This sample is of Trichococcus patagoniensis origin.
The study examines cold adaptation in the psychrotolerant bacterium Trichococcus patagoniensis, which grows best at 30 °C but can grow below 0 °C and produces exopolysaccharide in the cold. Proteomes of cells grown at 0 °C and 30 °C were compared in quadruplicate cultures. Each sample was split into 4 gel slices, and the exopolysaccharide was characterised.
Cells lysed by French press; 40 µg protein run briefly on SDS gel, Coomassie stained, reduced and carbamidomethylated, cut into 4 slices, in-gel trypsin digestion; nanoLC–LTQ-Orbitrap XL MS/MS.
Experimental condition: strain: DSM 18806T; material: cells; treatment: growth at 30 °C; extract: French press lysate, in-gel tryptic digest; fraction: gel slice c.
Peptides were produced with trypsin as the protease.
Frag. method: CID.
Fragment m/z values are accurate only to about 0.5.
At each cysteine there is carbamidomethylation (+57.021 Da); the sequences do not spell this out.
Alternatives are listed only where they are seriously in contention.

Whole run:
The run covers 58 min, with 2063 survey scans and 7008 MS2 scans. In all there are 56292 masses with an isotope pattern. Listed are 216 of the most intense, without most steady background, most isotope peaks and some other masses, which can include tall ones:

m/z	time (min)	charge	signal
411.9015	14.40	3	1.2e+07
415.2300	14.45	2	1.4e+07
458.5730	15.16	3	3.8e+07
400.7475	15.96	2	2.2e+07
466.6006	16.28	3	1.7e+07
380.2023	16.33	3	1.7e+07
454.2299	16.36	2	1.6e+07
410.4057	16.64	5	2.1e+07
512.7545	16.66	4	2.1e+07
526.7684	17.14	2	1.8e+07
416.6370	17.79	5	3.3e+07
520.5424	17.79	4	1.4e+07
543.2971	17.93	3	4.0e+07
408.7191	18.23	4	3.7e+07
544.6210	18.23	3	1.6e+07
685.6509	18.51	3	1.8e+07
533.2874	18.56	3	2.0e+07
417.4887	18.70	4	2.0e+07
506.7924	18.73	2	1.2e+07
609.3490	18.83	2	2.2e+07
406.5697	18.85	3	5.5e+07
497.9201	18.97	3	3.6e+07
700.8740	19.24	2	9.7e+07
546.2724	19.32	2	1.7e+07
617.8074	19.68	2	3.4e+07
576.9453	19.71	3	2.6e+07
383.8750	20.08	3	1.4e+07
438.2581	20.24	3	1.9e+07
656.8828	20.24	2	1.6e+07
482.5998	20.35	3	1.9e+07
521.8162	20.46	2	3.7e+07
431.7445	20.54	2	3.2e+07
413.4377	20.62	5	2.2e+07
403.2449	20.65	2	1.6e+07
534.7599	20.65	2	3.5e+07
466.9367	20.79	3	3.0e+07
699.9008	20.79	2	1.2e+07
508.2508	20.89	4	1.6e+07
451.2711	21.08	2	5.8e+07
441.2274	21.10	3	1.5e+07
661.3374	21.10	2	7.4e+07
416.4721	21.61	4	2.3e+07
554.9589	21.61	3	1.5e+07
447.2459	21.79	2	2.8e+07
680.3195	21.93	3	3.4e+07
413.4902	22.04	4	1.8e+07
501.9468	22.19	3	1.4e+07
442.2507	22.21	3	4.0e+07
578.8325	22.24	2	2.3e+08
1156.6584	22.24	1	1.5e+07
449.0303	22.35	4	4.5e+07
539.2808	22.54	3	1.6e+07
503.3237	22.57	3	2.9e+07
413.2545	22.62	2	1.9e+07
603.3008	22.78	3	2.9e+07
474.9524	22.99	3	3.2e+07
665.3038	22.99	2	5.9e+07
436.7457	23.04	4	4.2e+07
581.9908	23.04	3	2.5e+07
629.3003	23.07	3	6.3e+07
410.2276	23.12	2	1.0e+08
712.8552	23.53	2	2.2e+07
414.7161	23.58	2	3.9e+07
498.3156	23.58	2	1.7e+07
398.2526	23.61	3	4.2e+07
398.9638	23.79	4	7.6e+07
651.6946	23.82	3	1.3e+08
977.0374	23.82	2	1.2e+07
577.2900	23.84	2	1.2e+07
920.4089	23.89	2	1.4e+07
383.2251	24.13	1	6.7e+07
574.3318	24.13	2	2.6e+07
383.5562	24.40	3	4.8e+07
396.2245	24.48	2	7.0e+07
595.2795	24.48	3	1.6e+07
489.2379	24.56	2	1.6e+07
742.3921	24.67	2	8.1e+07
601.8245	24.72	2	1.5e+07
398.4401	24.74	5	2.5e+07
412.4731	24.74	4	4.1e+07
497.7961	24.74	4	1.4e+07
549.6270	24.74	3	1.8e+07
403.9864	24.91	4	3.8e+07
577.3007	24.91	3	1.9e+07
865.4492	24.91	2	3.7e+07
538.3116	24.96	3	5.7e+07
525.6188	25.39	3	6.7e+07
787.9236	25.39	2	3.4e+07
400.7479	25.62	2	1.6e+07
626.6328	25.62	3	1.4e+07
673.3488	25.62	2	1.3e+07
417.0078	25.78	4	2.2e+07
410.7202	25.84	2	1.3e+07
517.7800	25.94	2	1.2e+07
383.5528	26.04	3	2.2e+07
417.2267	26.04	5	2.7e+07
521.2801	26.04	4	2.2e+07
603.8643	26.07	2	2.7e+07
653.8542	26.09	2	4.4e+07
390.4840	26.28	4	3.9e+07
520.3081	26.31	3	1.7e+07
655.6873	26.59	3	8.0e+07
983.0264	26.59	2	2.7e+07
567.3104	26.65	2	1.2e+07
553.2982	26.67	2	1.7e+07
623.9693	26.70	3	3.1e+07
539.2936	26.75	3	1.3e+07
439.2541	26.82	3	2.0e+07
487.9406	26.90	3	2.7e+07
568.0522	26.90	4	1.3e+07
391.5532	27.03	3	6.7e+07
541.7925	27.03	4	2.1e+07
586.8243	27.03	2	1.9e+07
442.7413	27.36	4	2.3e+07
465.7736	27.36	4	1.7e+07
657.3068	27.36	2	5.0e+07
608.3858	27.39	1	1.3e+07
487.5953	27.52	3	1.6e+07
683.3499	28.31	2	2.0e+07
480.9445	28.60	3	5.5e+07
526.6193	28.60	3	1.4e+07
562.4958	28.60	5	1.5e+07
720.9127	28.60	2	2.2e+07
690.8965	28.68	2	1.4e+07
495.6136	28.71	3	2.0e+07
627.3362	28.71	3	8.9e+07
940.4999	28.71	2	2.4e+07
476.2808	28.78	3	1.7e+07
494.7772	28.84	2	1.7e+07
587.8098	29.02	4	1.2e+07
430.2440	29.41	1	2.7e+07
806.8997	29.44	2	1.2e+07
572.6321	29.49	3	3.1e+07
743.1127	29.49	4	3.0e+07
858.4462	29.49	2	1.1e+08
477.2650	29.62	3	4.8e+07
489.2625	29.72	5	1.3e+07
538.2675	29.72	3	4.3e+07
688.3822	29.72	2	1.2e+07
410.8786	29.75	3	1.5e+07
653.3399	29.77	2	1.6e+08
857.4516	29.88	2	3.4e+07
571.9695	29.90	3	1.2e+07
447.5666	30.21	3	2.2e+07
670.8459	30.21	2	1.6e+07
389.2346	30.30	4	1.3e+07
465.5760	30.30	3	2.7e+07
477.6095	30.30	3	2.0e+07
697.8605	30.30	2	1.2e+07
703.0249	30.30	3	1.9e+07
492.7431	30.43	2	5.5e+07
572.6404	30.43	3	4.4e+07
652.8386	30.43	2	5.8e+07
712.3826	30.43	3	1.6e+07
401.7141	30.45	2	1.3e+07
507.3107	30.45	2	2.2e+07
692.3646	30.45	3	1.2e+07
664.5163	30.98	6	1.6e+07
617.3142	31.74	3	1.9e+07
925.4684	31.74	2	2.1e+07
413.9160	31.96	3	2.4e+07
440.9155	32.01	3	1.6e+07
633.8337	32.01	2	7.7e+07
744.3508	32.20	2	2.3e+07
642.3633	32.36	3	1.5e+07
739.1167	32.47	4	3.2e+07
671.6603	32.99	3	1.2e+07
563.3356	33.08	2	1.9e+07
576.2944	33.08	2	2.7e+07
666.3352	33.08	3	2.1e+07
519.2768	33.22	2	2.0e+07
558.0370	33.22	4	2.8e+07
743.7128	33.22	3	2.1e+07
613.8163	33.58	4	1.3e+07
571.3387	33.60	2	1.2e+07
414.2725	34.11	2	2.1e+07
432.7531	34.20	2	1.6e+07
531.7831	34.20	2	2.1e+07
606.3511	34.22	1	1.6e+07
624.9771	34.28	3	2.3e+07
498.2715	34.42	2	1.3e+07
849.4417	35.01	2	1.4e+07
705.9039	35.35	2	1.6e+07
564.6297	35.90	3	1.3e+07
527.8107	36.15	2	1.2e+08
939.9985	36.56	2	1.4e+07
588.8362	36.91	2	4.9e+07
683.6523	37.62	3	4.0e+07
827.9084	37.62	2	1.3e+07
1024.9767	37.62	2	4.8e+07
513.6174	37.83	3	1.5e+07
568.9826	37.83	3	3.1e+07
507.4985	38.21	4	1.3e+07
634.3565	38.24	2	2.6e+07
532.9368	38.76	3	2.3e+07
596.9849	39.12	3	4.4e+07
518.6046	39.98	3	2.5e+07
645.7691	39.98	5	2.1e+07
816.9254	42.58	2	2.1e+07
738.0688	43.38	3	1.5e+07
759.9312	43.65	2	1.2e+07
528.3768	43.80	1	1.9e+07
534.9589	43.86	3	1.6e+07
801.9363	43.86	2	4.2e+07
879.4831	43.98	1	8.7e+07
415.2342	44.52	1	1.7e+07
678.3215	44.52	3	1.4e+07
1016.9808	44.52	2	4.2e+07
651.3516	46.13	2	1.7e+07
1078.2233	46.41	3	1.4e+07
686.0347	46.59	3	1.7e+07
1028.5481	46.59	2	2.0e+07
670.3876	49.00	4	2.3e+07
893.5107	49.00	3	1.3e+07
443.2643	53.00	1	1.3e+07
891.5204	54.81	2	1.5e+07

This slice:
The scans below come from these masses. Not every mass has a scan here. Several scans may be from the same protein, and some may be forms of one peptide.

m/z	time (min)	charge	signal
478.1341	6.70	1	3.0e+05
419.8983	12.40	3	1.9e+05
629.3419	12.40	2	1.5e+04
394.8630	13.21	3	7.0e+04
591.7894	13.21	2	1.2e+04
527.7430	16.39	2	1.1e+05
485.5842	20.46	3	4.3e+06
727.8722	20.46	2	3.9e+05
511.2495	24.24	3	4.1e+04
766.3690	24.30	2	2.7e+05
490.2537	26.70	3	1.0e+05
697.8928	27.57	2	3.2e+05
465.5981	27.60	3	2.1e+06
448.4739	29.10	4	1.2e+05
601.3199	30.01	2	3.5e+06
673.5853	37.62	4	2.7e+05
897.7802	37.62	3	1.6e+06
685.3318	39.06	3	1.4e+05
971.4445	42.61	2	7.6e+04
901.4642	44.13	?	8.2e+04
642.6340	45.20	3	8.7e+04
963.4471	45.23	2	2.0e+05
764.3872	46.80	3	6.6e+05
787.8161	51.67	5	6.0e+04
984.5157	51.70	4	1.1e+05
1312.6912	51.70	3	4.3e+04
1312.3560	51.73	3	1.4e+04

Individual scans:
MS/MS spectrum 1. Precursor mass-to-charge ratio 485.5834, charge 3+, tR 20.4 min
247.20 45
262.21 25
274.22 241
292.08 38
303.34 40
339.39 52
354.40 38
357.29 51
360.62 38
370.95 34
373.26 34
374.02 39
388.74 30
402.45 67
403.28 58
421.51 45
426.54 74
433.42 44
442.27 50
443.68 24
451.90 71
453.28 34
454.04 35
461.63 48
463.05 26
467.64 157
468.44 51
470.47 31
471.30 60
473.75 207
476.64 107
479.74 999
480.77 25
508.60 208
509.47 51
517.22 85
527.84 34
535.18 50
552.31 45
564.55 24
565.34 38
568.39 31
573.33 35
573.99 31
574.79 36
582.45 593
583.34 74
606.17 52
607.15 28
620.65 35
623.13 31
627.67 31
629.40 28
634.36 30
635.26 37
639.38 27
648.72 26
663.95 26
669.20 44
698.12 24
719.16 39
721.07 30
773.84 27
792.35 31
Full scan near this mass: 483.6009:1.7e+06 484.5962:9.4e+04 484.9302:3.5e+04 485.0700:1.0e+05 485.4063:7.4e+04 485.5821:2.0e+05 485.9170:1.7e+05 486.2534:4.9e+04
Best hit: QYFNVGTKNEVR, almost certain, 99%
From: Oligopeptide transport system ATP-binding protein (C8U37_10838, A0A2T5IKX5)
Assignments:
247.20 45 n/a
262.21 25 n/a
274.22 241 y2
292.08 38 b2
303.34 40 n/a
339.39 52 n/a
354.40 38 n/a
357.29 51 n/a
360.62 38 n/a
370.95 34 n/a
373.26 34 n/a
374.02 39 n/a
388.74 30 n/a
402.45 67 n/a
403.28 58 n/a
421.51 45 n/a
426.54 74 n/a
433.42 44 n/a
442.27 50 n/a
443.68 24 n/a
451.90 71 n/a
453.28 34 n/a
454.04 35 n/a
461.63 48 n/a
463.05 26 n/a
467.64 157 n/a
468.44 51 n/a
470.47 31 n/a
471.30 60 n/a
473.75 207 n/a
476.64 107 n/a
479.74 999 precursor-H2O³⁺
480.77 25 n/a
508.60 208 y9²⁺
509.47 51 n/a
517.22 85 y4
527.84 34 n/a
535.18 50 n/a
552.31 45 n/a
564.55 24 n/a
565.34 38 n/a
568.39 31 n/a
573.33 35 n/a
573.99 31 n/a
574.79 36 n/a
582.45 593 y10²⁺
583.34 74 n/a
606.17 52 n/a
607.15 28 n/a
620.65 35 n/a
623.13 31 n/a
627.67 31 n/a
629.40 28 n/a
634.36 30 n/a
635.26 37 n/a
639.38 27 n/a
648.72 26 n/a
663.95 26 n/a
669.20 44 n/a
698.12 24 n/a
719.16 39 n/a
721.07 30 n/a
773.84 27 n/a
792.35 31 n/a

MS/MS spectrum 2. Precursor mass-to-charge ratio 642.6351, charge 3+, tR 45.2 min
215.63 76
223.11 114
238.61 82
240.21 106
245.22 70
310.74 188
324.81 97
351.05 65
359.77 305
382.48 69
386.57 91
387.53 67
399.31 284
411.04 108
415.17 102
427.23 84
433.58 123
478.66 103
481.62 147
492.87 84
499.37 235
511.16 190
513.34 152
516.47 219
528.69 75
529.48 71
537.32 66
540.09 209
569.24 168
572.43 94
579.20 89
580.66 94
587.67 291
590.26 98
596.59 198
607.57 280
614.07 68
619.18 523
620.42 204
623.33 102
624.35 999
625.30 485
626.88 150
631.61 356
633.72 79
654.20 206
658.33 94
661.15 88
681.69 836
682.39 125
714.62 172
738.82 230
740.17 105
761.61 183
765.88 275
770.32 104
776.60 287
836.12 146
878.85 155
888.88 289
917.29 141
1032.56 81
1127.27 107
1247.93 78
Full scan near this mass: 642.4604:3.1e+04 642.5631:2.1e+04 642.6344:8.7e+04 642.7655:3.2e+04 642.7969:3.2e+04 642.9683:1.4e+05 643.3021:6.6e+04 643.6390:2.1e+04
Best hit: DMQMIFQDPYASLNPR, almost certain, 98%
From: Oligopeptide transport system ATP-binding protein (C8U37_10838, A0A2T5IKX5)
Assignments:
215.63 76 n/a
223.11 114 n/a
238.61 82 n/a
240.21 106 n/a
245.22 70 n/a
310.74 188 n/a
324.81 97 n/a
351.05 65 n/a
359.77 305 n/a
382.48 69 n/a
386.57 91 n/a
387.53 67 n/a
399.31 284 n/a
411.04 108 n/a
415.17 102 n/a
427.23 84 n/a
433.58 123 n/a
478.66 103 n/a
481.62 147 n/a
492.87 84 n/a
499.37 235 y4
511.16 190 n/a
513.34 152 n/a
516.47 219 n/a
528.69 75 n/a
529.48 71 n/a
537.32 66 n/a
540.09 209 n/a
569.24 168 y5-NH3
572.43 94 n/a
579.20 89 n/a
580.66 94 y10²⁺
587.67 291 n/a
590.26 98 n/a
596.59 198 n/a
607.57 280 n/a
614.07 68 n/a
619.18 523 b5
620.42 204 n/a
623.33 102 n/a
624.35 999 n/a
625.30 485 n/a
626.88 150 n/a
631.61 356 n/a
633.72 79 n/a
654.20 206 y11²⁺
658.33 94 n/a
661.15 88 n/a
681.69 836 n/a
682.39 125 n/a
714.62 172 b12²⁺
738.82 230 n/a
740.17 105 n/a
761.61 183 n/a
765.88 275 n/a
770.32 104 n/a
776.60 287 y13²⁺
836.12 146 n/a
878.85 155 n/a
888.88 289 n/a
917.29 141 y8
1032.56 81 y9
1127.27 107 n/a
1247.93 78 n/a

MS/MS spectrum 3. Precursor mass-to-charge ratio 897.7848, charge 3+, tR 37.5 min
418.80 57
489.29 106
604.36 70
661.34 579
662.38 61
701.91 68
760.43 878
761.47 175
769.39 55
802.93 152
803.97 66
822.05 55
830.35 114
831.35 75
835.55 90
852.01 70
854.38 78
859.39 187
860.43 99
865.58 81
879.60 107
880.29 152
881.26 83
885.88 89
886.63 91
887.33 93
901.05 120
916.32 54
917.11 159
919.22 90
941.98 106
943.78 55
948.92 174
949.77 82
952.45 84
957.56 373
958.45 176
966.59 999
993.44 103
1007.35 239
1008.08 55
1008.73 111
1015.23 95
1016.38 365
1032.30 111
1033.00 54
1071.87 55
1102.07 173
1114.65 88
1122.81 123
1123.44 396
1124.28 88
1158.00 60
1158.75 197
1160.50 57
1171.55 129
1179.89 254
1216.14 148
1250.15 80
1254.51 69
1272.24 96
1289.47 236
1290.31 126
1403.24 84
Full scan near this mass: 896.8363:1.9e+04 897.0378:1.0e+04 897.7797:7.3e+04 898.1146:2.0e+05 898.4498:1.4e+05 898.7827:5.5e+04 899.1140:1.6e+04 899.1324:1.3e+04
Best hit: IGYINDQDIKELSDNNVVGDINSR, almost certain, 99%
From: DNA-binding transcriptional regulator LsrR (DeoR family) (C8U37_11149, A0A2T5IJE7)
Assignments:
418.80 57 n/a
489.29 106 y4
604.36 70 y5
661.34 579 y6
662.38 61 y6 iso1
701.91 68 n/a
760.43 878 y7
761.47 175 y7 iso1
769.39 55 n/a
802.93 152 b14²⁺
803.97 66 n/a
822.05 55 n/a
830.35 114 y15²⁺
831.35 75 n/a
835.55 90 n/a
852.01 70 n/a
854.38 78 n/a
859.39 187 y8
860.43 99 y8 iso1
865.58 81 n/a
879.60 107 n/a
880.29 152 n/a
881.26 83 n/a
885.88 89 n/a
886.63 91 n/a
887.33 93 y16²⁺
901.05 120 n/a
916.32 54 n/a
917.11 159 b16²⁺
919.22 90 b8
941.98 106 n/a
943.78 55 n/a
948.92 174 n/a
949.77 82 n/a
952.45 84 n/a
957.56 373 b17-H2O²⁺
958.45 176 n/a
966.59 999 b17²⁺
993.44 103 n/a
1007.35 239 n/a
1008.08 55 n/a
1008.73 111 y18²⁺
1015.23 95 n/a
1016.38 365 b18²⁺
1032.30 111 b9
1033.00 54 n/a
1071.87 55 n/a
1102.07 173 b20²⁺
1114.65 88 n/a
1122.81 123 n/a
1123.44 396 y20²⁺
1124.28 88 n/a
1158.00 60 n/a
1158.75 197 b21²⁺
1160.50 57 b10
1171.55 129 n/a
1179.89 254 y21²⁺
1216.14 148 n/a
1250.15 80 b23-H2O²⁺
1254.51 69 n/a
1272.24 96 n/a
1289.47 236 n/a
1290.31 126 n/a
1403.24 84 n/a

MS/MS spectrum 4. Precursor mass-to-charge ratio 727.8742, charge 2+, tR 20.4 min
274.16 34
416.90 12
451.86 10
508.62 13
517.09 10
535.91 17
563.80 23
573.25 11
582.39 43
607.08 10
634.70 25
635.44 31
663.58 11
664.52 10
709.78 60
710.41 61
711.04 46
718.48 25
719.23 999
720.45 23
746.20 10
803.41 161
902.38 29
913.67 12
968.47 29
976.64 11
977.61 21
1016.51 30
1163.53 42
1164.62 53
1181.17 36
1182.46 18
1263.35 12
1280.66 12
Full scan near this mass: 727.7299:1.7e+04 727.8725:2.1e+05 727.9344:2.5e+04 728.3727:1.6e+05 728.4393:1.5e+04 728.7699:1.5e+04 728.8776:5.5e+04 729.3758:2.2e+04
Best hit: QYFNVGTKNEVR, almost certain, 99%
From: Oligopeptide transport system ATP-binding protein (C8U37_10838, A0A2T5IKX5)
Assignments:
274.16 34 n/a
416.90 12 n/a
451.86 10 n/a
508.62 13 n/a
517.09 10 n/a
535.91 17 n/a
563.80 23 n/a
573.25 11 n/a
582.39 43 n/a
607.08 10 n/a
634.70 25 n/a
635.44 31 b5-NH3
663.58 11 n/a
664.52 10 n/a
709.78 60 n/a
710.41 61 n/a
711.04 46 n/a
718.48 25 n/a
719.23 999 precursor-H2O²⁺
720.45 23 n/a
746.20 10 n/a
803.41 161 y7
902.38 29 y8
913.67 12 n/a
968.47 29 n/a
976.64 11 n/a
977.61 21 n/a
1016.51 30 y9
1163.53 42 n/a
1164.62 53 b10-NH3
1181.17 36 n/a
1182.46 18 n/a
1263.35 12 n/a
1280.66 12 b11

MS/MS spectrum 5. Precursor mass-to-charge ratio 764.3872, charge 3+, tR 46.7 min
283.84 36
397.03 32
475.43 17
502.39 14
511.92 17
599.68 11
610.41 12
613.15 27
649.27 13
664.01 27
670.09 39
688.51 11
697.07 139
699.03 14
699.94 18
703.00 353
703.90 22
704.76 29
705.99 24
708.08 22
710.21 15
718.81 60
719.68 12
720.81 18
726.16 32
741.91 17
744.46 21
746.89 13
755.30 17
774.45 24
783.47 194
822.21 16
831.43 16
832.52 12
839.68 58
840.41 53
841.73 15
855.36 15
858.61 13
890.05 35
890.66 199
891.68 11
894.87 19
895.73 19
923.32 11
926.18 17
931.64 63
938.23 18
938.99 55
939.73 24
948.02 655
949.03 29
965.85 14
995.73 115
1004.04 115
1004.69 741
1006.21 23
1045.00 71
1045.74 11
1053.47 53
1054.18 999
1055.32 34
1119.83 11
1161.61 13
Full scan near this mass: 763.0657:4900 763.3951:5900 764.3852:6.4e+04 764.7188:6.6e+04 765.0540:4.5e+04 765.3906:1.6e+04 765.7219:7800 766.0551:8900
Best hit: AIVIDTLEQEETEIDKMASR, highly likely, 90%
From: DNA-binding transcriptional regulator LsrR (DeoR family) (C8U37_11149, A0A2T5IJE7)
Assignments:
283.84 36 b3
397.03 32 b4
475.43 17 n/a
502.39 14 n/a
511.92 17 n/a
599.68 11 n/a
610.41 12 n/a
613.15 27 b6
649.27 13 n/a
664.01 27 n/a
670.09 39 n/a
688.51 11 n/a
697.07 139 y18-H2O³⁺
699.03 14 n/a
699.94 18 n/a
703.00 353 y18³⁺
703.90 22 n/a
704.76 29 n/a
705.99 24 n/a
708.08 22 b7-H2O
710.21 15 n/a
718.81 60 y12²⁺
719.68 12 n/a
720.81 18 n/a
726.16 32 b7
741.91 17 n/a
744.46 21 n/a
746.89 13 n/a
755.30 17 n/a
774.45 24 n/a
783.47 194 y13²⁺
822.21 16 n/a
831.43 16 n/a
832.52 12 n/a
839.68 58 y14²⁺
840.41 53 n/a
841.73 15 n/a
855.36 15 n/a
858.61 13 n/a
890.05 35 n/a
890.66 199 y15²⁺
891.68 11 n/a
894.87 19 n/a
895.73 19 n/a
923.32 11 n/a
926.18 17 n/a
931.64 63 n/a
938.23 18 n/a
938.99 55 n/a
939.73 24 n/a
948.02 655 y16²⁺
949.03 29 n/a
965.85 14 n/a
995.73 115 y17-NH3²⁺ or y17-H2O²⁺
1004.04 115 n/a
1004.69 741 y17²⁺
1006.21 23 b18-H2O²⁺
1045.00 71 n/a
1045.74 11 n/a
1053.47 53 n/a
1054.18 999 y18²⁺
1055.32 34 n/a
1119.83 11 n/a
1161.61 13 n/a

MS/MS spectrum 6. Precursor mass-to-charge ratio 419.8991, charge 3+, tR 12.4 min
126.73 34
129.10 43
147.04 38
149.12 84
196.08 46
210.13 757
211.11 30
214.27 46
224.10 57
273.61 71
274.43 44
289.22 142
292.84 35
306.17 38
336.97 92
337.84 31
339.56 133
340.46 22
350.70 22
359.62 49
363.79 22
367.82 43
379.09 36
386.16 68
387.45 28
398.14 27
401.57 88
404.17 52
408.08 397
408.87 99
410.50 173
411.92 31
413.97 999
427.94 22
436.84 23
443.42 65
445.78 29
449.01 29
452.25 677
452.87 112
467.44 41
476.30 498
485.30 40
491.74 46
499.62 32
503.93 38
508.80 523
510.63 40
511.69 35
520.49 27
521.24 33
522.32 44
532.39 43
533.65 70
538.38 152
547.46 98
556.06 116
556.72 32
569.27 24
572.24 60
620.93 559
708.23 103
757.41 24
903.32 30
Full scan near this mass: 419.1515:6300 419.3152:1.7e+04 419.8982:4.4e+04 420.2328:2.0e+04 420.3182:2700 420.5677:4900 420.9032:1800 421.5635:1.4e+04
Best hit: QLLANGEKDAAK, almost certain, 99%
From: Pantothenate synthetase (panC, A0A2T5IRB6)
Assignments:
126.73 34 n/a
129.10 43 y1-H2O
147.04 38 y1
149.12 84 n/a
196.08 46 n/a
210.13 757 n/a
211.11 30 n/a
214.27 46 n/a
224.10 57 b2-H2O
273.61 71 n/a
274.43 44 n/a
289.22 142 y3
292.84 35 n/a
306.17 38 n/a
336.97 92 n/a
337.84 31 n/a
339.56 133 y10³⁺
340.46 22 n/a
350.70 22 n/a
359.62 49 n/a
363.79 22 n/a
367.82 43 n/a
379.09 36 n/a
386.16 68 y4-H2O
387.45 28 n/a
398.14 27 n/a
401.57 88 n/a
404.17 52 y4
408.08 397 n/a
408.87 99 n/a
410.50 173 n/a
411.92 31 n/a
413.97 999 precursor-H2O³⁺
427.94 22 n/a
436.84 23 n/a
443.42 65 n/a
445.78 29 n/a
449.01 29 n/a
452.25 677 y9²⁺
452.87 112 n/a
467.44 41 n/a
476.30 498 b9-H2O²⁺
485.30 40 b9²⁺
491.74 46 n/a
499.62 32 n/a
503.93 38 n/a
508.80 523 y10²⁺
510.63 40 n/a
511.69 35 n/a
520.49 27 n/a
521.24 33 n/a
522.32 44 b5-H2O
532.39 43 y5
533.65 70 n/a
538.38 152 n/a
547.46 98 b11-H2O²⁺
556.06 116 b11²⁺ or y11-H2O²⁺
556.72 32 n/a
569.27 24 n/a
572.24 60 n/a
620.93 559 n/a
708.23 103 b7-H2O
757.41 24 n/a
903.32 30 y9

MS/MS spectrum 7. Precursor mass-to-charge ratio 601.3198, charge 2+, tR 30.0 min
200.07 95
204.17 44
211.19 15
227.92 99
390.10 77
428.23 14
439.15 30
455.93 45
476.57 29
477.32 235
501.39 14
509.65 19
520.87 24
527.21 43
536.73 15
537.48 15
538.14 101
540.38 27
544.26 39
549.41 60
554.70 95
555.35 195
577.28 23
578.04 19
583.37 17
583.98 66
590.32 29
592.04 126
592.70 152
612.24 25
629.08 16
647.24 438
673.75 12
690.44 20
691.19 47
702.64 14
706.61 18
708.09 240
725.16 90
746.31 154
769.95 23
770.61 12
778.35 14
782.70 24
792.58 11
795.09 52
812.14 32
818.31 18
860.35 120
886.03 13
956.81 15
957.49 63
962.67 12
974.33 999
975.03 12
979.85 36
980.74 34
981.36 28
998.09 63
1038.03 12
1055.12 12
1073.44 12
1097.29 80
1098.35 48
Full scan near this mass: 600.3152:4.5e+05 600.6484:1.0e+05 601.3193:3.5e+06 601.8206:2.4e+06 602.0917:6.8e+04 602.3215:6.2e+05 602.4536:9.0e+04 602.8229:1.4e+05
Best hit: NINNVGISWGK, almost certain, 99%
From: DNA-binding transcriptional regulator LsrR (DeoR family) (C8U37_11149, A0A2T5IJE7)
Assignments:
200.07 95 a2
204.17 44 y2
211.19 15 n/a
227.92 99 b2
390.10 77 y3
428.23 14 n/a
439.15 30 b4-NH3
455.93 45 b4
476.57 29 n/a
477.32 235 y4
501.39 14 n/a
509.65 19 n/a
520.87 24 n/a
527.21 43 a5
536.73 15 n/a
537.48 15 n/a
538.14 101 b5-NH3
540.38 27 n/a
544.26 39 y10²⁺
549.41 60 n/a
554.70 95 n/a
555.35 195 b5
577.28 23 n/a
578.04 19 n/a
583.37 17 n/a
583.98 66 n/a
590.32 29 y5
592.04 126 precursor-H2O²⁺
592.70 152 n/a
612.24 25 b6
629.08 16 n/a
647.24 438 y6
673.75 12 n/a
690.44 20 n/a
691.19 47 n/a
702.64 14 n/a
706.61 18 n/a
708.09 240 b7-NH3
725.16 90 b7
746.31 154 y7
769.95 23 n/a
770.61 12 n/a
778.35 14 n/a
782.70 24 n/a
792.58 11 n/a
795.09 52 n/a
812.14 32 b8
818.31 18 n/a
860.35 120 y8
886.03 13 n/a
956.81 15 n/a
957.49 63 y9-NH3
962.67 12 n/a
974.33 999 y9
975.03 12 n/a
979.85 36 n/a
980.74 34 n/a
981.36 28 b9-NH3
998.09 63 n/a
1038.03 12 n/a
1055.12 12 n/a
1073.44 12 n/a
1097.29 80 n/a
1098.35 48 n/a

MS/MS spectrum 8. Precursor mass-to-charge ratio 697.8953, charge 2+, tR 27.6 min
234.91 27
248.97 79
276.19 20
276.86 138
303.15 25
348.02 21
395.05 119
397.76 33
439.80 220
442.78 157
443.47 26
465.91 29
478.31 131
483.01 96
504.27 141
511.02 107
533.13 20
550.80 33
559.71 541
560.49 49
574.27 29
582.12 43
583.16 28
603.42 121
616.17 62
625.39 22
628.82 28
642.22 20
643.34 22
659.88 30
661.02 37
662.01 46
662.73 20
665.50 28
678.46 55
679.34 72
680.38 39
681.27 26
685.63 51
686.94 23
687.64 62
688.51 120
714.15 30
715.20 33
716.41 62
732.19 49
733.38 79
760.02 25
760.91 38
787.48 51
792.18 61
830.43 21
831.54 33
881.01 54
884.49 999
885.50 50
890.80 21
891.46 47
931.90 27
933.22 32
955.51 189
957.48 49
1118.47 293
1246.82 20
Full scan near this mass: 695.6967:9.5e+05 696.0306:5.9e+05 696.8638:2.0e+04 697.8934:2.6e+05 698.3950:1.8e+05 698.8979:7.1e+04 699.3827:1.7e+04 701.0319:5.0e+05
Best hit: YLYAPALVSNKR, almost certain, 99%
From: DNA-binding transcriptional regulator LsrR (DeoR family) (C8U37_11149, A0A2T5IJE7)
Assignments:
234.91 27 n/a
248.97 79 a2
276.19 20 n/a
276.86 138 b2
303.15 25 y2
348.02 21 n/a
395.05 119 n/a
397.76 33 n/a
439.80 220 n/a
442.78 157 y8²⁺
443.47 26 n/a
465.91 29 n/a
478.31 131 y9²⁺
483.01 96 n/a
504.27 141 y4
511.02 107 b4
533.13 20 n/a
550.80 33 n/a
559.71 541 y10²⁺
560.49 49 n/a
574.27 29 n/a
582.12 43 n/a
583.16 28 n/a
603.42 121 y5
616.17 62 n/a
625.39 22 n/a
628.82 28 n/a
642.22 20 n/a
643.34 22 n/a
659.88 30 n/a
661.02 37 n/a
662.01 46 n/a
662.73 20 n/a
665.50 28 n/a
678.46 55 n/a
679.34 72 b6
680.38 39 b6 iso1
681.27 26 n/a
685.63 51 n/a
686.94 23 n/a
687.64 62 n/a
688.51 120 precursor-H2O²⁺
714.15 30 n/a
715.20 33 n/a
716.41 62 y6
732.19 49 n/a
733.38 79 n/a
760.02 25 n/a
760.91 38 n/a
787.48 51 y7
792.18 61 n/a
830.43 21 n/a
831.54 33 n/a
881.01 54 n/a
884.49 999 y8
885.50 50 y8 iso1
890.80 21 n/a
891.46 47 b8
931.90 27 n/a
933.22 32 n/a
955.51 189 y9
957.48 49 n/a
1118.47 293 y10
1246.82 20 n/a

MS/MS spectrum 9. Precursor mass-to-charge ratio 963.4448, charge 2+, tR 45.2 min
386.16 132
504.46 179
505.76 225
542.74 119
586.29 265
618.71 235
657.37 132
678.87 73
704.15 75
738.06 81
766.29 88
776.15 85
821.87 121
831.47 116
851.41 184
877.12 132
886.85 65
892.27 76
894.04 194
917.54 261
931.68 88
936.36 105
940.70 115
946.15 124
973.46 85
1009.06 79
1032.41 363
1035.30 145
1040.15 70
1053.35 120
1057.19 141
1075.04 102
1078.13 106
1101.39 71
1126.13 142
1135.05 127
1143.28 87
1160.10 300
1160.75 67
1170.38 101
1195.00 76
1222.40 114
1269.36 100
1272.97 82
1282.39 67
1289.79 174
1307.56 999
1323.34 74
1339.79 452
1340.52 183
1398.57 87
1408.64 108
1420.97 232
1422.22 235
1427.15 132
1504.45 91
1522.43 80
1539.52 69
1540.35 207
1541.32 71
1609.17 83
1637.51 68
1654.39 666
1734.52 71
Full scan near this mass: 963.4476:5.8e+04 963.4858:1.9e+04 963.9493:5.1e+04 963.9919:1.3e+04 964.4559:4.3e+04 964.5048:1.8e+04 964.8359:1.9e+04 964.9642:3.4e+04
Best hit: DMQMIFQDPYASLNPR, almost certain, 99%
From: Oligopeptide transport system ATP-binding protein (C8U37_10838, A0A2T5IKX5)
Assignments:
386.16 132 y3
504.46 179 n/a
505.76 225 n/a
542.74 119 n/a
586.29 265 y5
618.71 235 n/a
657.37 132 y6
678.87 73 n/a
704.15 75 n/a
738.06 81 n/a
766.29 88 b6
776.15 85 n/a
821.87 121 n/a
831.47 116 y14-H2O²⁺
851.41 184 n/a
877.12 132 b7-NH3
886.85 65 n/a
892.27 76 n/a
894.04 194 n/a
917.54 261 y8
931.68 88 n/a
936.36 105 n/a
940.70 115 n/a
946.15 124 n/a
973.46 85 n/a
1009.06 79 n/a
1032.41 363 y9
1035.30 145 n/a
1040.15 70 n/a
1053.35 120 n/a
1057.19 141 n/a
1075.04 102 n/a
1078.13 106 n/a
1101.39 71 n/a
1126.13 142 n/a
1135.05 127 n/a
1143.28 87 n/a
1160.10 300 y10
1160.75 67 n/a
1170.38 101 n/a
1195.00 76 n/a
1222.40 114 n/a
1269.36 100 b10
1272.97 82 n/a
1282.39 67 n/a
1289.79 174 n/a
1307.56 999 y11
1323.34 74 b11-NH3
1339.79 452 n/a
1340.52 183 b11
1398.57 87 n/a
1408.64 108 n/a
1420.97 232 n/a
1422.22 235 n/a
1427.15 132 n/a
1504.45 91 n/a
1522.43 80 b13-H2O
1539.52 69 n/a
1540.35 207 b13
1541.32 71 b13 iso1
1609.17 83 n/a
1637.51 68 b14-NH3
1654.39 666 b14
1734.52 71 b15-NH3

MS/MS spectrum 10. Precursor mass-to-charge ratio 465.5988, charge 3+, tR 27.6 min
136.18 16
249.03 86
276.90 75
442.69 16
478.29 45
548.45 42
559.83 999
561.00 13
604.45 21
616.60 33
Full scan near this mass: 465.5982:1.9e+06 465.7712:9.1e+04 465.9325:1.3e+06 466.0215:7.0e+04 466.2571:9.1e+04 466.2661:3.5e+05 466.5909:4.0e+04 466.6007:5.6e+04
Best hit: YLYAPALVSNKR, highly likely, 90%
From: DNA-binding transcriptional regulator LsrR (DeoR family) (C8U37_11149, A0A2T5IJE7)
Assignments:
136.18 16 n/a
249.03 86 a2
276.90 75 n/a
442.69 16 n/a
478.29 45 y9²⁺
548.45 42 n/a
559.83 999 y10²⁺
561.00 13 n/a
604.45 21 n/a
616.60 33 y11²⁺

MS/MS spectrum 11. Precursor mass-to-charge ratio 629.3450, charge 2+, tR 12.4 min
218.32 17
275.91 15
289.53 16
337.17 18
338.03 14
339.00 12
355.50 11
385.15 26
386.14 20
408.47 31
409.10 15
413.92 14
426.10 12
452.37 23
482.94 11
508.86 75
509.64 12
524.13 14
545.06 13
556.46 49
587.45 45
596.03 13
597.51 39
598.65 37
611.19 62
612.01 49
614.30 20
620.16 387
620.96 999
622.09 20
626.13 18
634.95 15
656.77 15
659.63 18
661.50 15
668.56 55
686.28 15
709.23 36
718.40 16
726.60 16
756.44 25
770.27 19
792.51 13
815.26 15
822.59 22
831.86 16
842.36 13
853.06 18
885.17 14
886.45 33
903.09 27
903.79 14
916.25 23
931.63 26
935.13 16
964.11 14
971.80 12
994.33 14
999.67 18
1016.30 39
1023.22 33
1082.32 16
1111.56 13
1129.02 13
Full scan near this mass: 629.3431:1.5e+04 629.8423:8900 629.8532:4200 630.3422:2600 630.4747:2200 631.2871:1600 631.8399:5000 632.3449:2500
Best hit: QLLANGEKDAAK, almost certain, 99%
From: Pantothenate synthetase (panC, A0A2T5IRB6)
Assignments:
218.32 17 n/a
275.91 15 n/a
289.53 16 n/a
337.17 18 n/a
338.03 14 n/a
339.00 12 n/a
355.50 11 n/a
385.15 26 n/a
386.14 20 n/a
408.47 31 n/a
409.10 15 n/a
413.92 14 n/a
426.10 12 n/a
452.37 23 n/a
482.94 11 n/a
508.86 75 y10²⁺
509.64 12 n/a
524.13 14 n/a
545.06 13 n/a
556.46 49 n/a
587.45 45 n/a
596.03 13 n/a
597.51 39 n/a
598.65 37 n/a
611.19 62 n/a
612.01 49 n/a
614.30 20 n/a
620.16 387 precursor-H2O²⁺
620.96 999 n/a
622.09 20 n/a
626.13 18 n/a
634.95 15 n/a
656.77 15 n/a
659.63 18 n/a
661.50 15 n/a
668.56 55 n/a
686.28 15 n/a
709.23 36 b7-NH3
718.40 16 n/a
726.60 16 n/a
756.44 25 n/a
770.27 19 n/a
792.51 13 n/a
815.26 15 n/a
822.59 22 n/a
831.86 16 n/a
842.36 13 n/a
853.06 18 n/a
885.17 14 n/a
886.45 33 n/a
903.09 27 y9
903.79 14 n/a
916.25 23 n/a
931.63 26 n/a
935.13 16 n/a
964.11 14 n/a
971.80 12 n/a
994.33 14 n/a
999.67 18 n/a
1016.30 39 y10
1023.22 33 b10-NH3
1082.32 16 n/a
1111.56 13 n/a
1129.02 13 n/a

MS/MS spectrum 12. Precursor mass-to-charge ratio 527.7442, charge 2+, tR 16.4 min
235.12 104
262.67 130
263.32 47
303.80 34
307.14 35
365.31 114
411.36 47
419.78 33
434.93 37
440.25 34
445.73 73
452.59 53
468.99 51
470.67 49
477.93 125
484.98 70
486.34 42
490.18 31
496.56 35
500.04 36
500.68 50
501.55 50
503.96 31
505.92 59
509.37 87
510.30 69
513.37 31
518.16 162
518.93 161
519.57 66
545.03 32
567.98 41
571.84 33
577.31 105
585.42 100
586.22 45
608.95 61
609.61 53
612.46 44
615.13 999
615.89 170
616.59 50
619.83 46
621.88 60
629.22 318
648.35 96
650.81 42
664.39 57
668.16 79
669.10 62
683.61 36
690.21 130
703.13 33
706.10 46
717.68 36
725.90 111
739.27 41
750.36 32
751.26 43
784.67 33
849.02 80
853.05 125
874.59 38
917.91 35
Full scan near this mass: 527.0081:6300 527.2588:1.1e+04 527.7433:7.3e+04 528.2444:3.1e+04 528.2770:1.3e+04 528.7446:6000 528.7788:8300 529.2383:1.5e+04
Best hit: NSYLSADER, highly likely, 90%
From: Pantothenate synthetase (panC, A0A2T5IRB6)
Assignments:
235.12 104 n/a
262.67 130 n/a
263.32 47 n/a
303.80 34 n/a
307.14 35 n/a
365.31 114 b3
411.36 47 n/a
419.78 33 n/a
434.93 37 n/a
440.25 34 n/a
445.73 73 n/a
452.59 53 n/a
468.99 51 n/a
470.67 49 n/a
477.93 125 b4
484.98 70 n/a
486.34 42 n/a
490.18 31 y4
496.56 35 n/a
500.04 36 n/a
500.68 50 n/a
501.55 50 n/a
503.96 31 n/a
505.92 59 n/a
509.37 87 n/a
510.30 69 n/a
513.37 31 n/a
518.16 162 n/a
518.93 161 n/a
519.57 66 n/a
545.03 32 n/a
567.98 41 n/a
571.84 33 n/a
577.31 105 y5
585.42 100 n/a
586.22 45 n/a
608.95 61 n/a
609.61 53 n/a
612.46 44 n/a
615.13 999 n/a
615.89 170 n/a
616.59 50 n/a
619.83 46 n/a
621.88 60 n/a
629.22 318 n/a
648.35 96 n/a
650.81 42 n/a
664.39 57 n/a
668.16 79 n/a
669.10 62 n/a
683.61 36 n/a
690.21 130 y6
703.13 33 n/a
706.10 46 n/a
717.68 36 n/a
725.90 111 n/a
739.27 41 n/a
750.36 32 n/a
751.26 43 b7
784.67 33 n/a
849.02 80 n/a
853.05 125 y7
874.59 38 n/a
917.91 35 n/a

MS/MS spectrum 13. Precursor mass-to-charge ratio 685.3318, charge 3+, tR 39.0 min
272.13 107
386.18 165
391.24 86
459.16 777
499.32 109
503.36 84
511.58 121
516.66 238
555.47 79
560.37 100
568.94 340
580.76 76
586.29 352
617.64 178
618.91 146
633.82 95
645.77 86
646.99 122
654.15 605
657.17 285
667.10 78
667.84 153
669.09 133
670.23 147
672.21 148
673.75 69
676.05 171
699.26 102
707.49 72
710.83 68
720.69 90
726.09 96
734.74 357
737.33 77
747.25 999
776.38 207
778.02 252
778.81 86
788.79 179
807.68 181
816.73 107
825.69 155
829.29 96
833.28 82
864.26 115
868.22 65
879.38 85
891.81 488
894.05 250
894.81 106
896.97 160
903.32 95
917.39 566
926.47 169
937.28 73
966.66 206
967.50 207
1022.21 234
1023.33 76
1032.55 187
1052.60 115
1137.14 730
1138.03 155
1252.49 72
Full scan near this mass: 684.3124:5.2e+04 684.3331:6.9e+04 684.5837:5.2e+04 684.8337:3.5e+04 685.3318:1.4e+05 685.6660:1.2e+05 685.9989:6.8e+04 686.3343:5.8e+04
Against scan 2, this peptide measures about 128.09 Da heavier. Recurring here: that scan's y4, y8, y9, y10²⁺, y11²⁺ and y13²⁺. Moved by the same mass: scan 2's b5 to 747.25 (b6 here).
Best hit: KDMQMIFQDPYASLNPR, almost certain, 99%
From: Oligopeptide transport system ATP-binding protein (C8U37_10838, A0A2T5IKX5)
Assignments:
272.13 107 y2
386.18 165 y3
391.24 86 n/a
459.16 777 y8²⁺
499.32 109 y4
503.36 84 n/a
511.58 121 b8²⁺
516.66 238 y9²⁺
555.47 79 n/a
560.37 100 b9-H2O²⁺
568.94 340 b9²⁺
580.76 76 y10²⁺
586.29 352 y5
617.64 178 b10²⁺
618.91 146 n/a
633.82 95 n/a
645.77 86 n/a
646.99 122 n/a
654.15 605 y11²⁺
657.17 285 y6
667.10 78 n/a
667.84 153 n/a
669.09 133 n/a
670.23 147 n/a
672.21 148 n/a
673.75 69 n/a
676.05 171 n/a
699.26 102 b11²⁺
707.49 72 n/a
710.83 68 y12²⁺
720.69 90 n/a
726.09 96 n/a
734.74 357 b12²⁺
737.33 77 n/a
747.25 999 b6
776.38 207 y13²⁺
778.02 252 n/a
778.81 86 n/a
788.79 179 n/a
807.68 181 n/a
816.73 107 n/a
825.69 155 n/a
829.29 96 n/a
833.28 82 n/a
864.26 115 n/a
868.22 65 n/a
879.38 85 n/a
891.81 488 b15²⁺
894.05 250 n/a
894.81 106 n/a
896.97 160 n/a
903.32 95 n/a
917.39 566 y8
926.47 169 n/a
937.28 73 n/a
966.66 206 n/a
967.50 207 n/a
1022.21 234 b8
1023.33 76 b8 iso1
1032.55 187 y9
1052.60 115 n/a
1137.14 730 n/a
1138.03 155 n/a
1252.49 72 n/a

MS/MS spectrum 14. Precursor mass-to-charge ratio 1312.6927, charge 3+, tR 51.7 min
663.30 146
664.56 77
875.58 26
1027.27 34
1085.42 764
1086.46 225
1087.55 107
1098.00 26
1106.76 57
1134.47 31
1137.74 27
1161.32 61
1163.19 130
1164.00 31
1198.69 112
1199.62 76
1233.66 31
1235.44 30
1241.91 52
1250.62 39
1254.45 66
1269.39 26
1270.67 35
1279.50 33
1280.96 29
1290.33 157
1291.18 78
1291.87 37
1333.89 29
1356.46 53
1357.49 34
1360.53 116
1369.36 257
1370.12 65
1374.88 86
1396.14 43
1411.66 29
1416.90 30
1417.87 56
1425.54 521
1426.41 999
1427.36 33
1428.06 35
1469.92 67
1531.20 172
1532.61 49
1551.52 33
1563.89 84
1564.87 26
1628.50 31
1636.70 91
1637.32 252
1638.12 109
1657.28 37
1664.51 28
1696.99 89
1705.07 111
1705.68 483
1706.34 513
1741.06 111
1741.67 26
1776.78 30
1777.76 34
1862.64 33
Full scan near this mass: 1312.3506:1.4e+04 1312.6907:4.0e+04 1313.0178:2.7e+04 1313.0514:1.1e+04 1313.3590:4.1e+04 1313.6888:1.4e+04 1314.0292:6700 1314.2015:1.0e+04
Best hit: LVELAPADDVYN(deam)KPLHPYTESLLSAIPLPDPVYER, less likely, 35% or LVELAPADDVYNKPLHPYTESLLSAIPLPDPVYER at M+1, less likely, 30% or other, less likely, 35%
The 1 Da shift has two readings: isotope or deamidation.
From: Oligopeptide transport system ATP-binding protein (C8U37_10838, A0A2T5IKX5), if the peptide is right
Assignments (first sequence):
663.30 146 y5
664.56 77 n/a
875.58 26 y7
1027.27 34 n/a
1085.42 764 y9
1086.46 225 y9 iso1
1087.55 107 n/a
1098.00 26 n/a
1106.76 57 n/a
1134.47 31 n/a
1137.74 27 n/a
1161.32 61 n/a
1163.19 130 n/a
1164.00 31 n/a
1198.69 112 y10
1199.62 76 y10 iso1
1233.66 31 n/a
1235.44 30 n/a
1241.91 52 n/a
1250.62 39 n/a
1254.45 66 n/a
1269.39 26 n/a
1270.67 35 n/a
1279.50 33 n/a
1280.96 29 n/a
1290.33 157 b23²⁺
1291.18 78 n/a
1291.87 37 n/a
1333.89 29 n/a
1356.46 53 n/a
1357.49 34 n/a
1360.53 116 b25-H2O²⁺
1369.36 257 b25²⁺
1370.12 65 n/a
1374.88 86 n/a
1396.14 43 n/a
1411.66 29 b13-H2O
1416.90 30 n/a
1417.87 56 n/a
1425.54 521 n/a
1426.41 999 b26²⁺
1427.36 33 n/a
1428.06 35 n/a
1469.92 67 y13
1531.20 172 b28²⁺
1532.61 49 n/a
1551.52 33 n/a
1563.89 84 n/a
1564.87 26 n/a
1628.50 31 n/a
1636.70 91 n/a
1637.32 252 b30²⁺
1638.12 109 n/a
1657.28 37 y29²⁺
1664.51 28 n/a
1696.99 89 y30-H2O²⁺
1705.07 111 n/a
1705.68 483 n/a
1706.34 513 y30²⁺
1741.06 111 y31²⁺
1741.67 26 n/a
1776.78 30 b16
1777.76 34 b16 iso1
1862.64 33 y33²⁺

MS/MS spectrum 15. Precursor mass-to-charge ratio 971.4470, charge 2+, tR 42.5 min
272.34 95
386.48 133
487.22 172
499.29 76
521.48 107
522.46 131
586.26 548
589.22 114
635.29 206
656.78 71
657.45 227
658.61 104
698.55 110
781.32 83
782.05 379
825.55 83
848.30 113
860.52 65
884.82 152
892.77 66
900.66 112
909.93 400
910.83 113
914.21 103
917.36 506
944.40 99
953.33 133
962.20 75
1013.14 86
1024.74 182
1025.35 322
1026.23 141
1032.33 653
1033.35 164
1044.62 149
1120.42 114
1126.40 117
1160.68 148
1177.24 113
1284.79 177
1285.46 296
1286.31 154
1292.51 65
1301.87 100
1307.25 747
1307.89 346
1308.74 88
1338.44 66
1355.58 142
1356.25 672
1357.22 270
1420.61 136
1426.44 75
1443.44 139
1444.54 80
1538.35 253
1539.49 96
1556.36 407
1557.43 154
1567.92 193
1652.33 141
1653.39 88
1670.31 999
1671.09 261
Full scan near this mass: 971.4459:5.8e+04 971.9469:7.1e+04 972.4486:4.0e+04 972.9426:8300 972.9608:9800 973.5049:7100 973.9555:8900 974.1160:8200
Compared with scan 2, this peptide measures about 16.00 Da heavier. Shared peaks include scan 2's y4, y8 and y9. Moved by the same mass: scan 2's b5 to 635.29.
Best hit: DMQM(ox)IFQDPYASLNPR, highly likely, 90% or DM(ox)QMIFQDPYASLNPR, less likely, 10%
Too few site-determining ions to place the modification firmly.
From: Oligopeptide transport system ATP-binding protein (C8U37_10838, A0A2T5IKX5)
Assignments (first sequence):
272.34 95 n/a
386.48 133 n/a
487.22 172 n/a
499.29 76 y4
521.48 107 n/a
522.46 131 n/a
586.26 548 y5
589.22 114 n/a
635.29 206 b5
656.78 71 n/a
657.45 227 y6
658.61 104 y6 iso1
698.55 110 n/a
781.32 83 n/a
782.05 379 b6
825.55 83 n/a
848.30 113 y14²⁺
860.52 65 n/a
884.82 152 n/a
892.77 66 n/a
900.66 112 n/a
909.93 400 n/a
910.83 113 n/a
914.21 103 y15²⁺
917.36 506 y8
944.40 99 n/a
953.33 133 n/a
962.20 75 precursor-H2O²⁺
1013.14 86 n/a
1024.74 182 n/a
1025.35 322 b8
1026.23 141 b8 iso1
1032.33 653 y9
1033.35 164 y9 iso1
1044.62 149 n/a
1120.42 114 n/a
1126.40 117 n/a
1160.68 148 y10
1177.24 113 n/a
1284.79 177 n/a
1285.46 296 b10
1286.31 154 b10 iso1
1292.51 65 n/a
1301.87 100 n/a
1307.25 747 y11
1307.89 346 n/a
1308.74 88 n/a
1338.44 66 b11-H2O
1355.58 142 n/a
1356.25 672 b11
1357.22 270 b11 iso1
1420.61 136 y12
1426.44 75 b12-NH3
1443.44 139 b12
1444.54 80 b12 iso1
1538.35 253 n/a
1539.49 96 n/a
1556.36 407 b13
1557.43 154 b13 iso1
1567.92 193 y13
1652.33 141 n/a
1653.39 88 n/a
1670.31 999 n/a
1671.09 261 n/a

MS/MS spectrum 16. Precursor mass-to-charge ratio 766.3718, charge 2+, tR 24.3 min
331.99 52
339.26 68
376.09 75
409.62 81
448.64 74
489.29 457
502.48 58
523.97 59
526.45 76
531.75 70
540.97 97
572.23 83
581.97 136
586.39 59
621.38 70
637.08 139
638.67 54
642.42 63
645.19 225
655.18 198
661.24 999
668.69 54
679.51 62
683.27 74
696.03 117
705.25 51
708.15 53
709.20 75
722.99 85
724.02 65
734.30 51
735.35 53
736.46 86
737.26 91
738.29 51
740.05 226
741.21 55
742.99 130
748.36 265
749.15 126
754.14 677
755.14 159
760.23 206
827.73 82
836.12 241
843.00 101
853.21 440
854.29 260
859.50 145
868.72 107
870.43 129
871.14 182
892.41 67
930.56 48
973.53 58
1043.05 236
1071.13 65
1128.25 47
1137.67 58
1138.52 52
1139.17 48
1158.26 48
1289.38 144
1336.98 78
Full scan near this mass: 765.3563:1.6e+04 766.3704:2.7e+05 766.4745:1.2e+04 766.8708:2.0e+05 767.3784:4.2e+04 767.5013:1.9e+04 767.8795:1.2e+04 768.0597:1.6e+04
Relative to scan 3, the neutral mass is about 1159.60 Da lighter. Shared peaks include that scan's y4, y6, y7 and y8.
Best hit: ELSDNNVVGDINSR, almost certain, 99%
From: DNA-binding transcriptional regulator LsrR (DeoR family) (C8U37_11149, A0A2T5IJE7)
Assignments:
331.99 52 n/a
339.26 68 n/a
376.09 75 y3
409.62 81 n/a
448.64 74 n/a
489.29 457 y4
502.48 58 n/a
523.97 59 n/a
526.45 76 n/a
531.75 70 n/a
540.97 97 b5-H2O
572.23 83 n/a
581.97 136 n/a
586.39 59 n/a
621.38 70 n/a
637.08 139 n/a
638.67 54 n/a
642.42 63 n/a
645.19 225 a6 or y12²⁺
655.18 198 b6-H2O
661.24 999 y6
668.69 54 n/a
679.51 62 n/a
683.27 74 n/a
696.03 117 n/a
705.25 51 n/a
708.15 53 n/a
709.20 75 n/a
722.99 85 n/a
724.02 65 n/a
734.30 51 n/a
735.35 53 n/a
736.46 86 n/a
737.26 91 n/a
738.29 51 n/a
740.05 226 n/a
741.21 55 n/a
742.99 130 n/a
748.36 265 n/a
749.15 126 n/a
754.14 677 b7-H2O
755.14 159 n/a
760.23 206 y7
827.73 82 n/a
836.12 241 n/a
843.00 101 n/a
853.21 440 b8-H2O
854.29 260 n/a
859.50 145 y8
868.72 107 n/a
870.43 129 n/a
871.14 182 b8
892.41 67 n/a
930.56 48 n/a
973.53 58 y9
1043.05 236 n/a
1071.13 65 n/a
1128.25 47 n/a
1137.67 58 n/a
1138.52 52 n/a
1139.17 48 n/a
1158.26 48 n/a
1289.38 144 y12
1336.98 78 n/a

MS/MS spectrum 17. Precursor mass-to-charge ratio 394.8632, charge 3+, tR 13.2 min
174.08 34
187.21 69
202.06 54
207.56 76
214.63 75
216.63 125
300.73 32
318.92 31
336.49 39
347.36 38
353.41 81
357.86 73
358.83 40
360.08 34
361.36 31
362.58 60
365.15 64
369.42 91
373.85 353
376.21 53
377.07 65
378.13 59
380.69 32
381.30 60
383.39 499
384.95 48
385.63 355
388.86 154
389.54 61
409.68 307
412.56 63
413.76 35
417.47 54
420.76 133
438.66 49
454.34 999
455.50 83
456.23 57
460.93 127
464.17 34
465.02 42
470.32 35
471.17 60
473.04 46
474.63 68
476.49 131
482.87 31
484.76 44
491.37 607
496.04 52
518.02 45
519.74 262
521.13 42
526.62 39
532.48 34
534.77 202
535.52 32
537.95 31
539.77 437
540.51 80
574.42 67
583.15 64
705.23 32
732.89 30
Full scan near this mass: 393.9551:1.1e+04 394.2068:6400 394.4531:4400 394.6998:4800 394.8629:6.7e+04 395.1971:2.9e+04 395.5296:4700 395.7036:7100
Best hit: NSYLSADERK, highly likely, 95%
From: Pantothenate synthetase (panC, A0A2T5IRB6)
Assignments:
174.08 34 n/a
187.21 69 n/a
202.06 54 b2
207.56 76 n/a
214.63 75 n/a
216.63 125 y3²⁺
300.73 32 n/a
318.92 31 n/a
336.49 39 n/a
347.36 38 n/a
353.41 81 y6²⁺
357.86 73 n/a
358.83 40 n/a
360.08 34 n/a
361.36 31 n/a
362.58 60 n/a
365.15 64 b3
369.42 91 n/a
373.85 353 n/a
376.21 53 n/a
377.07 65 n/a
378.13 59 n/a
380.69 32 n/a
381.30 60 n/a
383.39 499 n/a
384.95 48 n/a
385.63 355 n/a
388.86 154 precursor-H2O³⁺
389.54 61 n/a
409.68 307 y7²⁺
412.56 63 n/a
413.76 35 n/a
417.47 54 n/a
420.76 133 n/a
438.66 49 n/a
454.34 999 n/a
455.50 83 n/a
456.23 57 n/a
460.93 127 n/a
464.17 34 n/a
465.02 42 n/a
470.32 35 n/a
471.17 60 n/a
473.04 46 n/a
474.63 68 n/a
476.49 131 n/a
482.87 31 n/a
484.76 44 n/a
491.37 607 y8²⁺
496.04 52 n/a
518.02 45 n/a
519.74 262 n/a
521.13 42 n/a
526.62 39 n/a
532.48 34 n/a
534.77 202 y9²⁺
535.52 32 n/a
537.95 31 n/a
539.77 437 n/a
540.51 80 n/a
574.42 67 n/a
583.15 64 n/a
705.23 32 n/a
732.89 30 n/a

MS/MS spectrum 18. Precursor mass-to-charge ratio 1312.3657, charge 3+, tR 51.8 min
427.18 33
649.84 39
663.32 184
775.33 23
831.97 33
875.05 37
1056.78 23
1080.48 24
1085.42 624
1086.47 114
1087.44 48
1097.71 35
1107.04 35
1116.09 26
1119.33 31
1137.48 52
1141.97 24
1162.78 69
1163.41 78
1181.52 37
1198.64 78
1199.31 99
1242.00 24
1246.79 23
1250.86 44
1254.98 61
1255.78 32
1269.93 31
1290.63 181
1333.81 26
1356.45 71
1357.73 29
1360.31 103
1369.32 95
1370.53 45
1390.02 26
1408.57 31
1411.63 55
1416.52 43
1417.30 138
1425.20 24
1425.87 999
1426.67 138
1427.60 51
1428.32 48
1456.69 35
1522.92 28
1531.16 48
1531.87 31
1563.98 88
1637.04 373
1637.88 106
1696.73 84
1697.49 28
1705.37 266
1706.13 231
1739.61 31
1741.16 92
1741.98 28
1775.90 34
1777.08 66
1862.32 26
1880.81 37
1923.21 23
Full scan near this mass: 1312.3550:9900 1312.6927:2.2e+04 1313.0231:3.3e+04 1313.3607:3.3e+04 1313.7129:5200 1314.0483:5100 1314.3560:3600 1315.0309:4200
Best hit: LVELAPADDVYNKPLHPYTESLLSAIPLPDPVYER, highly likely, 90%
From: Oligopeptide transport system ATP-binding protein (C8U37_10838, A0A2T5IKX5)
Assignments:
427.18 33 a4
649.84 39 n/a
663.32 184 y5
775.33 23 n/a
831.97 33 n/a
875.05 37 n/a
1056.78 23 n/a
1080.48 24 y19²⁺
1085.42 624 y9
1086.47 114 y9 iso1
1087.44 48 n/a
1097.71 35 n/a
1107.04 35 n/a
1116.09 26 n/a
1119.33 31 n/a
1137.48 52 n/a
1141.97 24 n/a
1162.78 69 n/a
1163.41 78 n/a
1181.52 37 y10-NH3
1198.64 78 y10
1199.31 99 n/a
1242.00 24 n/a
1246.79 23 n/a
1250.86 44 n/a
1254.98 61 n/a
1255.78 32 n/a
1269.93 31 n/a
1290.63 181 b23²⁺
1333.81 26 b24²⁺
1356.45 71 y12
1357.73 29 n/a
1360.31 103 b25-H2O²⁺
1369.32 95 b25²⁺
1370.53 45 n/a
1390.02 26 n/a
1408.57 31 n/a
1411.63 55 b13-NH3
1416.52 43 n/a
1417.30 138 n/a
1425.20 24 n/a
1425.87 999 b26²⁺
1426.67 138 n/a
1427.60 51 n/a
1428.32 48 n/a
1456.69 35 y25²⁺
1522.92 28 n/a
1531.16 48 n/a
1531.87 31 n/a
1563.98 88 y27²⁺
1637.04 373 b30²⁺
1637.88 106 n/a
1696.73 84 y30-H2O²⁺ or y30-NH3²⁺
1697.49 28 n/a
1705.37 266 y30²⁺
1706.13 231 n/a
1739.61 31 n/a
1741.16 92 y31²⁺
1741.98 28 n/a
1775.90 34 b16
1777.08 66 n/a
1862.32 26 n/a
1880.81 37 b34²⁺
1923.21 23 n/a

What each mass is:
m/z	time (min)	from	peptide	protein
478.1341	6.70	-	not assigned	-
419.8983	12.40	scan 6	QLLANGEKDAAK	panC
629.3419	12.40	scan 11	QLLANGEKDAAK	panC
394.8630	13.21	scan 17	NSYLSADERK	panC
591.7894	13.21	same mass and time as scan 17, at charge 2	NSYLSADERK	panC
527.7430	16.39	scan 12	NSYLSADER	panC
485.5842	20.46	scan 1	QYFNVGTKNEVR	Oligopeptide transport system ATP-binding protein (A0A2T5IKX5)
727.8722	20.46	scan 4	QYFNVGTKNEVR	Oligopeptide transport system ATP-binding protein (A0A2T5IKX5)
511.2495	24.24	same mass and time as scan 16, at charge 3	ELSDNNVVGDINSR	DNA-binding transcriptional regulator LsrR (DeoR family) (A0A2T5IJE7)
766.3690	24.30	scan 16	ELSDNNVVGDINSR	DNA-binding transcriptional regulator LsrR (DeoR family) (A0A2T5IJE7)
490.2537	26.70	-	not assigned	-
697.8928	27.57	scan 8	YLYAPALVSNKR	DNA-binding transcriptional regulator LsrR (DeoR family) (A0A2T5IJE7)
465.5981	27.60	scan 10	YLYAPALVSNKR	DNA-binding transcriptional regulator LsrR (DeoR family) (A0A2T5IJE7)
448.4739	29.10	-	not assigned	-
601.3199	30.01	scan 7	NINNVGISWGK	DNA-binding transcriptional regulator LsrR (DeoR family) (A0A2T5IJE7)
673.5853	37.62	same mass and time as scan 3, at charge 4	IGYINDQDIKELSDNNVVGDINSR	DNA-binding transcriptional regulator LsrR (DeoR family) (A0A2T5IJE7)
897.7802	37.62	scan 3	IGYINDQDIKELSDNNVVGDINSR	DNA-binding transcriptional regulator LsrR (DeoR family) (A0A2T5IJE7)
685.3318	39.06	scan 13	KDMQMIFQDPYASLNPR	Oligopeptide transport system ATP-binding protein (A0A2T5IKX5)
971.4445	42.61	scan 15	DMQM(ox)IFQDPYASLNPR (site uncertain)	Oligopeptide transport system ATP-binding protein (A0A2T5IKX5)
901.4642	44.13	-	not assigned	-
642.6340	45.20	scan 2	DMQMIFQDPYASLNPR	Oligopeptide transport system ATP-binding protein (A0A2T5IKX5)
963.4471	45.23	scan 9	DMQMIFQDPYASLNPR	Oligopeptide transport system ATP-binding protein (A0A2T5IKX5)
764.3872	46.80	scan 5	AIVIDTLEQEETEIDKMASR	DNA-binding transcriptional regulator LsrR (DeoR family) (A0A2T5IJE7)
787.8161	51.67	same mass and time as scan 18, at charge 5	LVELAPADDVYNKPLHPYTESLLSAIPLPDPVYER	Oligopeptide transport system ATP-binding protein (A0A2T5IKX5)
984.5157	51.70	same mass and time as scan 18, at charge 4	LVELAPADDVYNKPLHPYTESLLSAIPLPDPVYER	Oligopeptide transport system ATP-binding protein (A0A2T5IKX5)
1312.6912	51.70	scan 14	LVELAPADDVYN(deam)KPLHPYTESLLSAIPLPDPVYER (only a guess)	Oligopeptide transport system ATP-binding protein (A0A2T5IKX5), if the peptide is right
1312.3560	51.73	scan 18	LVELAPADDVYNKPLHPYTESLLSAIPLPDPVYER	Oligopeptide transport system ATP-binding protein (A0A2T5IKX5)

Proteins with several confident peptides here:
- Scans 1, 2, 4, 9, 13, 15 and 18: 4 peptides of Oligopeptide transport system ATP-binding protein (C8U37_10838, A0A2T5IKX5). These scans cover residues 18-29, 93-109 and 235-269 of its 314 residues. Scan 14 may belong here too.
- Scans 3, 5, 7, 8, 10 and 16: 5 peptides of DNA-binding transcriptional regulator LsrR (DeoR family) (C8U37_11149, A0A2T5IJE7). These scans cover residues 77-96, 108-118, 170-181 and 221-244 of its 313 residues.
- Scans 6, 11, 12 and 17: 3 peptides of Pantothenate synthetase (panC, A0A2T5IRB6). These scans cover residues 188-197 and 211-222 of its 280 residues.